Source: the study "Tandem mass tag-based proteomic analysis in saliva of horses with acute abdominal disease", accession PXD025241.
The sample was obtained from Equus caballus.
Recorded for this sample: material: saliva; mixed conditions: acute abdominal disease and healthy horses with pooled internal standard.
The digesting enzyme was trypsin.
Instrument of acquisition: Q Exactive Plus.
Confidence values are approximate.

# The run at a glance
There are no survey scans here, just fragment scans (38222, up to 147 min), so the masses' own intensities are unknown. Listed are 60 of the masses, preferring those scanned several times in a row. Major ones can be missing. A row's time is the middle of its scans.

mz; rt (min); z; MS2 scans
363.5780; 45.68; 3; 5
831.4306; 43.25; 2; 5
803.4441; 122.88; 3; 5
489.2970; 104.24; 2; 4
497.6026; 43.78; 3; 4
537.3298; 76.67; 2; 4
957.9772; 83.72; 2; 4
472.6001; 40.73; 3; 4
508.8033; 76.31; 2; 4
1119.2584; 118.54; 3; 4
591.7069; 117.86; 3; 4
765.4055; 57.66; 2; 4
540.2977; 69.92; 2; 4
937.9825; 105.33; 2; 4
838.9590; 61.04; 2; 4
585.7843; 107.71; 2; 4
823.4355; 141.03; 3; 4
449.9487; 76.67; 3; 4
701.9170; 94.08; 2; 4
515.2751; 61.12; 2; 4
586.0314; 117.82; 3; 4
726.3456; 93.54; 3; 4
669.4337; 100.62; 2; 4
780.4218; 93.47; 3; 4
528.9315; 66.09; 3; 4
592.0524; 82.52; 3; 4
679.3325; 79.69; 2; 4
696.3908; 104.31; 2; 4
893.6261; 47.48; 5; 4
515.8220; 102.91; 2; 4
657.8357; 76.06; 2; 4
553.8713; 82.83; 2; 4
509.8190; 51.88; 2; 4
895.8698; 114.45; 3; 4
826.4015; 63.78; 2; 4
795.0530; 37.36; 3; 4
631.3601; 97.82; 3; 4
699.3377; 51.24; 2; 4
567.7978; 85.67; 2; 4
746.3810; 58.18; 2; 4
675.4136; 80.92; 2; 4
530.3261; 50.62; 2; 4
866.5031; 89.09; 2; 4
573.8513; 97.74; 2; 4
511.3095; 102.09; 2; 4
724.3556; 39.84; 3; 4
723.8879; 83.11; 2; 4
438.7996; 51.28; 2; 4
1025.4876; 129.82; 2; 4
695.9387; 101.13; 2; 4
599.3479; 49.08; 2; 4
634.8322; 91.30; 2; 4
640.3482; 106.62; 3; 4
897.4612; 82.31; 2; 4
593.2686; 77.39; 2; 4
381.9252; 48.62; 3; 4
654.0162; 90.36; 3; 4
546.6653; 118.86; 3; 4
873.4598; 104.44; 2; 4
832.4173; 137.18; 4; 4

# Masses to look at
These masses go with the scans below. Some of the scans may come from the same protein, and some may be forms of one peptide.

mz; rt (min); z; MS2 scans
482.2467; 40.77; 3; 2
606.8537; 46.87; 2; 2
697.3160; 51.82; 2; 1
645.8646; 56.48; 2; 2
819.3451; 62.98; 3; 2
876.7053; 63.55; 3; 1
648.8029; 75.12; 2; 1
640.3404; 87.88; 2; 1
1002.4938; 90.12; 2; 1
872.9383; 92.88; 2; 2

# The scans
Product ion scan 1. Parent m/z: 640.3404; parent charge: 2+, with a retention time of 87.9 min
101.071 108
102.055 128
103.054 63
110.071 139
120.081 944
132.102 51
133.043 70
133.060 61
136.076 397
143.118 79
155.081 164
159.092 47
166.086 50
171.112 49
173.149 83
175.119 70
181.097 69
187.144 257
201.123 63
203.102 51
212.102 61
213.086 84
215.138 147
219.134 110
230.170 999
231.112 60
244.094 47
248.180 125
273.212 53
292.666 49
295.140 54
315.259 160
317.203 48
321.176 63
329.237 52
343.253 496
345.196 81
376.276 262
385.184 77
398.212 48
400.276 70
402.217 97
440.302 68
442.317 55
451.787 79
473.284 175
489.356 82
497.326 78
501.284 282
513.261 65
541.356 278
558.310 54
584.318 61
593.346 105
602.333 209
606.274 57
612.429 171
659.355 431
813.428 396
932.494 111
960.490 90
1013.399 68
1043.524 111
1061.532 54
Ranking:
* (+229.16)-DGVTGPGFTLS (0.99)
From: Ly6/PLAUR domain-containing protein 3 (LYPD3, F6T8J7)
Annotated peaks: [(230.170, "cleaved tag"), (120.081, "imm F"), (659.355, "b5+"), (813.428, "b7+"), (501.284, "b3+"), (602.333, "b4+"), (1043.524, "b9-H2O+"), (219.134, "y2+"), (402.217, "b2+"), (960.490, "b8+"), (345.196, "b1+"), (201.123, "y2-H2O+"), (212.102, "internal GPG"), (584.318, "b4-H2O+"), (317.203, "a1+")]

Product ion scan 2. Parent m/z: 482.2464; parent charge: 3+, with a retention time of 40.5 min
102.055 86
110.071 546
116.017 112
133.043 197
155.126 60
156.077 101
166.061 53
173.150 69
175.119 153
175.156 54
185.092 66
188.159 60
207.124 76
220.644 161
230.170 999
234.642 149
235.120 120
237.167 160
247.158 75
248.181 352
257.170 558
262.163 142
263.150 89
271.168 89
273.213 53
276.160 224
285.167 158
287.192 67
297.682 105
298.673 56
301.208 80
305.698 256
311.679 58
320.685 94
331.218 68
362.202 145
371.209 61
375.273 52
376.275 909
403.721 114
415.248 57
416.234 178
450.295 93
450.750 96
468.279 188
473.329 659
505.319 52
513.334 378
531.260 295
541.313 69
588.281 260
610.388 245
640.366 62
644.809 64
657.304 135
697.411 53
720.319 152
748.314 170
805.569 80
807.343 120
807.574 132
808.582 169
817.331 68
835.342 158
Ranking:
* (+229.16)-ADDGC(+57.02)SPHK(+229.16) (0.99)
From: Ly6/PLAUR domain-containing protein 3 (LYPD3, F6T8J7)
Annotated peaks: [(230.170, "cleaved tag"), (376.275, "y1+"), (257.170, "y2++"), (110.071, "imm H"), (513.334, "y2+"), (531.260, "b3+"), (588.281, "b4+"), (305.698, "y3++"), (610.388, "y3+"), (133.043, "imm C(cam)"), (416.234, "b2+"), (748.314, "b5+"), (835.342, "b6+"), (720.319, "a5+"), (301.208, "b1+"), (817.331, "b6-H2O+"), (273.213, "a1+"), (697.411, "y4+")]

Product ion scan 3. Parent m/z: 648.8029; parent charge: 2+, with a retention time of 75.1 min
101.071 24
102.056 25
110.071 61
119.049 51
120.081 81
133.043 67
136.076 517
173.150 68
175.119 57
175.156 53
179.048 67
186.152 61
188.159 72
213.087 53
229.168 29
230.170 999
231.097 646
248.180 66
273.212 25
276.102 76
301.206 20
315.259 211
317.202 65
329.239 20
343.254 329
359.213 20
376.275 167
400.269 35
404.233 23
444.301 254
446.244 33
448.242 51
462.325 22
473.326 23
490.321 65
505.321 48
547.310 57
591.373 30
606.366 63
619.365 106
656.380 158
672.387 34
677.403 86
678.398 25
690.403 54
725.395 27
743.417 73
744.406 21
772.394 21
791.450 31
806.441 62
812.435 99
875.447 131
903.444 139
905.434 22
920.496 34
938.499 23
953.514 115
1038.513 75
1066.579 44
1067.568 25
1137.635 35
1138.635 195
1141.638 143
Ranking:
* (+229.16)-LTPDSC(+57.02)YPD (0.99)
From: Joining chain of multimeric IgA and IgM (A0A9L0RV55)
Annotated peaks: [(230.170, "cleaved tag"), (231.097, "y2+"), (136.076, "imm Y"), (343.254, "b1+"), (444.301, "b2+"), (315.259, "a1+"), (656.380, "b4+"), (903.444, "b6+"), (875.447, "a6+"), (743.417, "b5+"), (133.043, "imm C(cam)"), (213.087, "y2-H2O+"), (725.395, "b5-H2O+")]

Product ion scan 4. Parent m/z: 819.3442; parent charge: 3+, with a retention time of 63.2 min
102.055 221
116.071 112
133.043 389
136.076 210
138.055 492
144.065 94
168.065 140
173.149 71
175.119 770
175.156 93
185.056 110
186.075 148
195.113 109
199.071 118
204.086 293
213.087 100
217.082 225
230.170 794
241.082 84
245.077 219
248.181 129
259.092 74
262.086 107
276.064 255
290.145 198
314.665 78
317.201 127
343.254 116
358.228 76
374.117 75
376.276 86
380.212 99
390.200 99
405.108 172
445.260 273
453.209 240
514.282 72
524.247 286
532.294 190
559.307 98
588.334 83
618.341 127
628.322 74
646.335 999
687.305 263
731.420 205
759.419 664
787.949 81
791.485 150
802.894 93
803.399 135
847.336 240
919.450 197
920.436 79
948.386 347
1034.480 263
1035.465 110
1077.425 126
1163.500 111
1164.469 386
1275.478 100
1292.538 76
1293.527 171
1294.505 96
Ranking:
* (+229.16)-SQSNIC(+57.02)DEESETC(+57.02)YAYDR (0.99)
From: Joining chain of multimeric IgA and IgM (A0A9L0RV55)
Annotated peaks: [(646.335, "b4+"), (230.170, "cleaved tag"), (175.119, "y1+"), (759.419, "b5+"), (133.043, "imm C(cam)"), (1164.469, "y9+"), (948.386, "y7+"), (524.247, "y4+"), (445.260, "b2+"), (687.305, "y5+"), (1034.480, "b7+"), (276.064, "internal C(+57.02)D"), (847.336, "y6+"), (453.209, "y3+"), (217.082, "internal ES"), (102.055, "imm E"), (245.077, "internal DE"), (136.076, "imm Y"), (731.420, "a5+"), (290.145, "y2+"), (919.450, "b6+"), (532.294, "b3+"), (405.108, "internal C(+57.02)DE"), (317.201, "b1+"), (618.341, "a4+"), (1077.425, "y8+"), (199.071, "internal ES-H2O"), (262.086, "internal TC(+57.02)"), (1275.478, "y10-H2O+"), (241.082, "internal EE-H2O"), (374.117, "internal DEE"), (259.092, "internal EE"), (628.322, "b4-H2O+"), (514.282, "b3-H2O+")]

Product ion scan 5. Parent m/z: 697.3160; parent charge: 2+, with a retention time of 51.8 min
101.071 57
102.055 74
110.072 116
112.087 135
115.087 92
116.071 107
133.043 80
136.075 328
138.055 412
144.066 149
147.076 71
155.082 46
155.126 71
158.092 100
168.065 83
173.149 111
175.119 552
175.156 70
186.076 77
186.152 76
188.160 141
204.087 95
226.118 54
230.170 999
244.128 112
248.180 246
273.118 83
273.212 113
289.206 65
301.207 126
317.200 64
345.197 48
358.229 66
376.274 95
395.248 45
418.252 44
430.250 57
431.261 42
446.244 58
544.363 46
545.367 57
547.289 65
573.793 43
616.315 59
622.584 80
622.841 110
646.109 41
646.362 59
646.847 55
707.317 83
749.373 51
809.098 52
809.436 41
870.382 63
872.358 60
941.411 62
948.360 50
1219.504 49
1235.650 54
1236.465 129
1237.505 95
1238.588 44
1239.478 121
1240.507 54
Ranking:
* (+229.16)-SETC(+57.02)YAYDR (0.99)
From: Joining chain of multimeric IgA and IgM (A0A9L0RV55)
Annotated peaks: [(230.170, "cleaved tag"), (175.119, "y1+"), (136.075, "imm Y"), (112.087, "imm R-NH3"), (158.092, "y1-NH3+"), (707.317, "b4+"), (273.118, "y2-NH3+"), (133.043, "imm C(cam)"), (102.055, "imm E"), (547.289, "b3+"), (289.206, "a1+"), (317.200, "b1+"), (870.382, "b5+"), (941.411, "b6+"), (446.244, "b2+"), (1219.504, "b8+"), (418.252, "a2+")]

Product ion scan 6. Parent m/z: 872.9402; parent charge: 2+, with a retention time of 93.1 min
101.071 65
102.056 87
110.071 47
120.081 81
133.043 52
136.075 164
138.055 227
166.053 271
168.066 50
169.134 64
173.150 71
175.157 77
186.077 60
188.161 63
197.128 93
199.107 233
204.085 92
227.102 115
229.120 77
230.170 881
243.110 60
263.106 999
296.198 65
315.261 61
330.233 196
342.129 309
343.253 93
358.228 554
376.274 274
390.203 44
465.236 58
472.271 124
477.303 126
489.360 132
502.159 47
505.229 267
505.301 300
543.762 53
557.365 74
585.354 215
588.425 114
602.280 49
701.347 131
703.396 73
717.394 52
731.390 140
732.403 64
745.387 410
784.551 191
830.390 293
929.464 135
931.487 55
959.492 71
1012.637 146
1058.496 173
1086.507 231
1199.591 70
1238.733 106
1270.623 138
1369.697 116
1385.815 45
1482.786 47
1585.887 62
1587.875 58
Ranking:
* (+229.16)-C(+57.02)DPVEVELDNQVV (0.70)
* other (0.30)
From: Joining chain of multimeric IgA and IgM (A0A9L0RV55), if the peptide is right
Annotated peaks: [(230.170, "cleaved tag"), (830.390, "b5+"), (505.229, "b2+"), (1058.496, "b7+"), (929.464, "b6+"), (701.347, "b4+"), (102.056, "imm E"), (101.071, "imm Q"), (133.043, "imm C(cam)"), (602.280, "b3+"), (390.203, "b1+")]

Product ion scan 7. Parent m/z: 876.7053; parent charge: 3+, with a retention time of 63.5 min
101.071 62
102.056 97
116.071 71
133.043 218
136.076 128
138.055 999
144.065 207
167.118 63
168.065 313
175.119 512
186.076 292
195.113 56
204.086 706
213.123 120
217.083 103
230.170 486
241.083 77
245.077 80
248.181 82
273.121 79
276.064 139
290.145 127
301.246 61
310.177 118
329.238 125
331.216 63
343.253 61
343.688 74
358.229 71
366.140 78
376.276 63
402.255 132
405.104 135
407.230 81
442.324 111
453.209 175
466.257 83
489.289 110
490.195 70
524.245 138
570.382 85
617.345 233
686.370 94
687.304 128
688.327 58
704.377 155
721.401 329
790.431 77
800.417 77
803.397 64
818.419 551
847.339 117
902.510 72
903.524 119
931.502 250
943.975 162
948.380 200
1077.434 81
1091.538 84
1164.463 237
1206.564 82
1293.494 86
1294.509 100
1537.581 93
Compared with scan 4, this peptide measures about 172.08 Da heavier. Recurring here: that scan's y2+, y3+, y4+, y5+, y6+, y7+, y8+ and y9+. Moved by the same mass: scan 4's b1+ to 489.289 (b3+ here), b2+ to 617.345 (b4+ here), b3+ to 704.377 (b5+ here), b4+ to 818.419 (b6+ here), b5+ to 931.502 (b7+ here).
Ranking:
* (+229.16)-TASQSNIC(+57.02)DEESETC(+57.02)YAYDR (0.99)
From: Joining chain of multimeric IgA and IgM (A0A9L0RV55)
Annotated peaks: [(818.419, "b6+"), (175.119, "y1+"), (230.170, "cleaved tag"), (931.502, "b7+"), (1164.463, "y9+"), (617.345, "b4+"), (133.043, "imm C(cam)"), (948.380, "y7+"), (453.209, "y3+"), (704.377, "b5+"), (524.245, "y4+"), (405.104, "internal C(+57.02)DE"), (402.255, "b2+"), (136.076, "imm Y"), (687.304, "y5+"), (290.145, "y2+"), (847.339, "y6+"), (489.289, "b3+"), (102.056, "imm E"), (686.370, "b5-H2O+"), (1537.581, "y12+"), (1293.494, "y10+"), (1091.538, "b8+"), (1206.564, "b9+"), (1077.434, "y8+"), (273.121, "y2-NH3+"), (800.417, "b6-H2O+"), (331.216, "b1+"), (101.071, "imm Q")]

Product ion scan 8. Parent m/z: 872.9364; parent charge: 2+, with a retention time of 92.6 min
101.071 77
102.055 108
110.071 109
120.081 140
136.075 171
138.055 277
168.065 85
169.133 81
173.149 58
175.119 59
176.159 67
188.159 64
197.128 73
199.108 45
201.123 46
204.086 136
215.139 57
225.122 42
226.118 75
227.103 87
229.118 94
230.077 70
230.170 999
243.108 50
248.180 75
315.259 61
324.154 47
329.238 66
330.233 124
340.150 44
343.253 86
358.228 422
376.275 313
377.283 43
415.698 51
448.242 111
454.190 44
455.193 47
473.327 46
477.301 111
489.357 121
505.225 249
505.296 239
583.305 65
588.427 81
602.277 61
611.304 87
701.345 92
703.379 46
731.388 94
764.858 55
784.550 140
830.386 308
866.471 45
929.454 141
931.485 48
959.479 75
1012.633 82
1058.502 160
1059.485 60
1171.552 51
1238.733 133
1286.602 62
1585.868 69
Ranking:
* (+229.16)-C(+57.02)DPVEVELDNQVV (0.90)
From: Joining chain of multimeric IgA and IgM (A0A9L0RV55)
Annotated peaks: [(230.170, "cleaved tag"), (830.386, "b5+"), (505.225, "b2+"), (1058.502, "b7+"), (929.454, "b6+"), (102.055, "imm E"), (701.345, "b4+"), (101.071, "imm Q"), (1286.602, "b9+"), (602.277, "b3+")]

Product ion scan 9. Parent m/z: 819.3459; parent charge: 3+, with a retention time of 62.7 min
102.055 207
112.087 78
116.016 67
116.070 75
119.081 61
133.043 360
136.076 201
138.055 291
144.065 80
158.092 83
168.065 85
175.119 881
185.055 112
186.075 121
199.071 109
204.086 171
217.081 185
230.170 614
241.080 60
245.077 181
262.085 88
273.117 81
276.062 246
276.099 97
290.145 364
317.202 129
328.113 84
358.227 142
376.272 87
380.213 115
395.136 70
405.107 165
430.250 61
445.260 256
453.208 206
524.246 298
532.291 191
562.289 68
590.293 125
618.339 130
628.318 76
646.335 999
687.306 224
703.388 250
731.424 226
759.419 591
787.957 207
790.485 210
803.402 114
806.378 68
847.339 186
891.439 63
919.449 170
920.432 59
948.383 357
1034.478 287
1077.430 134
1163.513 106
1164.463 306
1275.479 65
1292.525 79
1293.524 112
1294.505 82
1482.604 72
The same precursor as scan 4. Recurring here: that scan's y2+, y3+, y4+, y5+, y6+, y7+, y8+ and y9+.
Ranking:
* (+229.16)-SQSNIC(+57.02)DEESETC(+57.02)YAYDR (0.99)
From: Joining chain of multimeric IgA and IgM (A0A9L0RV55)
Annotated peaks: [(646.335, "b4+"), (175.119, "y1+"), (230.170, "cleaved tag"), (759.419, "b5+"), (290.145, "y2+"), (133.043, "imm C(cam)"), (948.383, "y7+"), (1164.463, "y9+"), (524.246, "y4+"), (1034.478, "b7+"), (445.260, "b2+"), (276.062, "internal C(+57.02)D"), (731.424, "a5+"), (687.306, "y5+"), (102.055, "imm E"), (453.208, "y3+"), (136.076, "imm Y"), (532.291, "b3+"), (847.339, "y6+"), (217.081, "internal ES"), (245.077, "internal DE"), (919.449, "b6+"), (405.107, "internal C(+57.02)DE"), (1077.430, "y8+"), (618.339, "a4+"), (317.202, "b1+"), (199.071, "internal ES-H2O"), (1163.513, "b8+"), (262.085, "internal TC(+57.02)"), (158.092, "y1-NH3+"), (273.117, "y2-NH3+"), (112.087, "imm R-NH3"), (628.318, "b4-H2O+"), (395.136, "internal C(+57.02)YA")]

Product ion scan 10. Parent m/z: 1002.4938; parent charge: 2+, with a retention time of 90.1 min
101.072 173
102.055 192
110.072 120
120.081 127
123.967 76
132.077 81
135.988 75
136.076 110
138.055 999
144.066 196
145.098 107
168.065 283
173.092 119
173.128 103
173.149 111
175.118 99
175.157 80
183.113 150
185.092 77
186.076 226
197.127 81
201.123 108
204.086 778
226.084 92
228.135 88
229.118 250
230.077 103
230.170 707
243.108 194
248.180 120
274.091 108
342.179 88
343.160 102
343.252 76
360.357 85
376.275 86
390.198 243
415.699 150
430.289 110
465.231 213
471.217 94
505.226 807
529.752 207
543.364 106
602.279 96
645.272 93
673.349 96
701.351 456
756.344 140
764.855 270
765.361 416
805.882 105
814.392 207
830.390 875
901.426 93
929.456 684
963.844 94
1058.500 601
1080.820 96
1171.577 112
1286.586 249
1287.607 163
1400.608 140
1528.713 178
Compared with scan 8, this peptide measures about 259.11 Da heavier. The peaks in common include scan 8's b2+, b3+, b4+, b5+, b6+ and b7+.
Ranking:
* (+229.16)-C(+57.02)DPVEVELDNQVVTAS (0.99)
From: Joining chain of multimeric IgA and IgM (A0A9L0RV55)
Annotated peaks: [(830.390, "b5+"), (505.226, "b2+"), (230.170, "cleaved tag"), (929.456, "b6+"), (1058.500, "b7+"), (701.351, "b4+"), (390.198, "b1+"), (102.055, "imm E"), (1528.713, "b11+"), (101.072, "imm Q"), (1171.577, "b8+"), (343.160, "internal LDN"), (673.349, "a4+"), (602.279, "b3+"), (471.217, "internal LDNQ"), (342.179, "internal NQV")]

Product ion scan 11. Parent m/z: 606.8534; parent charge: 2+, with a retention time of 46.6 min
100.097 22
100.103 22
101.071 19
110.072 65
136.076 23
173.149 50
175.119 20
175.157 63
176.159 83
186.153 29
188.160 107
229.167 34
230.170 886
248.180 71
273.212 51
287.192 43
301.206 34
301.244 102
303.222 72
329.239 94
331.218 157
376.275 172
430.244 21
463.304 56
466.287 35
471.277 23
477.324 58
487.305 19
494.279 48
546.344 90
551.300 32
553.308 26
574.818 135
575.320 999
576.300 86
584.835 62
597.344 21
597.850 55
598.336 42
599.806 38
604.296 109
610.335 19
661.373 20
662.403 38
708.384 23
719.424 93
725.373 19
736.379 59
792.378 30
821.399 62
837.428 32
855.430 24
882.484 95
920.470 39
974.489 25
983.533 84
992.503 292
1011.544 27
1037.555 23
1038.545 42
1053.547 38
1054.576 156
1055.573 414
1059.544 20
Ranking:
* (+229.16)-TYGGQTK(+229.16) (0.95)
From: Joining chain of multimeric IgA and IgM (A0A9L0RV55)
Annotated peaks: [(230.170, "cleaved tag"), (376.275, "y1+"), (331.218, "b1+"), (882.484, "y6+"), (719.424, "y5+"), (303.222, "a1+"), (736.379, "b5+"), (477.324, "y2+"), (597.850, "prec-H2O++"), (494.279, "b2+"), (598.336, "prec-NH3++"), (662.403, "y4+"), (466.287, "a2+"), (837.428, "b6+"), (551.300, "b3+"), (136.076, "imm Y"), (708.384, "a5+"), (101.071, "imm Q")]

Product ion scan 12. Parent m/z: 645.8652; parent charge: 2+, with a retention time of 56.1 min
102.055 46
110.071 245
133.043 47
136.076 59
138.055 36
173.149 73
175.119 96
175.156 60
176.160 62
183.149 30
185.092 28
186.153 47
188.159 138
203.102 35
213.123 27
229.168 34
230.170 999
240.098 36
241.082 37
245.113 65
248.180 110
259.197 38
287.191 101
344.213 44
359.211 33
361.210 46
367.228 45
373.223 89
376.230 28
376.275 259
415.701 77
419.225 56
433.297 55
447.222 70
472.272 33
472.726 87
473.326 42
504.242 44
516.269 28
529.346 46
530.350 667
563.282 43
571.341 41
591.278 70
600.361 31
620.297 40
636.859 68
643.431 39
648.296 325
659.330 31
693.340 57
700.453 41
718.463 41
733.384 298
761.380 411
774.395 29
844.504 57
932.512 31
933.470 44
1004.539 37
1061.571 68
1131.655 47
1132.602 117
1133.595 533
Ranking:
* (+229.16)-GC(+57.02)GSGLPGK(+229.16) (0.99)
From: Ly6/PLAUR domain-containing protein 3 (LYPD3, F6T8J7)
Annotated peaks: [(230.170, "cleaved tag"), (530.350, "y3+"), (761.380, "b6+"), (648.296, "b5+"), (733.384, "a6+"), (376.275, "y1+"), (287.191, "b1+"), (591.278, "b4+"), (447.222, "b2+"), (636.859, "prec-H2O++"), (844.504, "y7+"), (419.225, "a2+"), (433.297, "y2+"), (133.043, "imm C(cam)"), (504.242, "b3+"), (563.282, "a4+"), (700.453, "y5+"), (620.297, "a5+"), (643.431, "y4+"), (259.197, "a1+"), (1004.539, "y8+")]

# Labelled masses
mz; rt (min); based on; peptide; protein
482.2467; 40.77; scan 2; (+229.16)-ADDGC(+57.02)SPHK(+229.16); LYPD3
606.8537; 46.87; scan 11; (+229.16)-TYGGQTK(+229.16); Joining chain of multimeric IgA and IgM (A0A9L0RV55)
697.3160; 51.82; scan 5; (+229.16)-SETC(+57.02)YAYDR; Joining chain of multimeric IgA and IgM (A0A9L0RV55)
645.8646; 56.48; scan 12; (+229.16)-GC(+57.02)GSGLPGK(+229.16); LYPD3
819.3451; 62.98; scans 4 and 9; (+229.16)-SQSNIC(+57.02)DEESETC(+57.02)YAYDR; Joining chain of multimeric IgA and IgM (A0A9L0RV55)
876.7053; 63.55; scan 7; (+229.16)-TASQSNIC(+57.02)DEESETC(+57.02)YAYDR; Joining chain of multimeric IgA and IgM (A0A9L0RV55)
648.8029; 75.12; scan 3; (+229.16)-LTPDSC(+57.02)YPD; Joining chain of multimeric IgA and IgM (A0A9L0RV55)
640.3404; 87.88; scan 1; (+229.16)-DGVTGPGFTLS; LYPD3
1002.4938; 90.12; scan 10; (+229.16)-C(+57.02)DPVEVELDNQVVTAS; Joining chain of multimeric IgA and IgM (A0A9L0RV55)
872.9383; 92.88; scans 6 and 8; (+229.16)-C(+57.02)DPVEVELDNQVV; Joining chain of multimeric IgA and IgM (A0A9L0RV55)

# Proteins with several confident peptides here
- Scans 1, 2 and 12: 3 peptides of Ly6/PLAUR domain-containing protein 3 (LYPD3, F6T8J7). These scans cover residues 43-51, 84-92 and 205-215 of its 353 residues.
- Scans 3, 4, 5, 7, 8, 9, 10 and 11: 7 peptides of Joining chain of multimeric IgA and IgM (A0A9L0RV55). These scans cover residues 288-320, 331-337 and 343-351 of its 351 residues. Scan 6 may belong here too.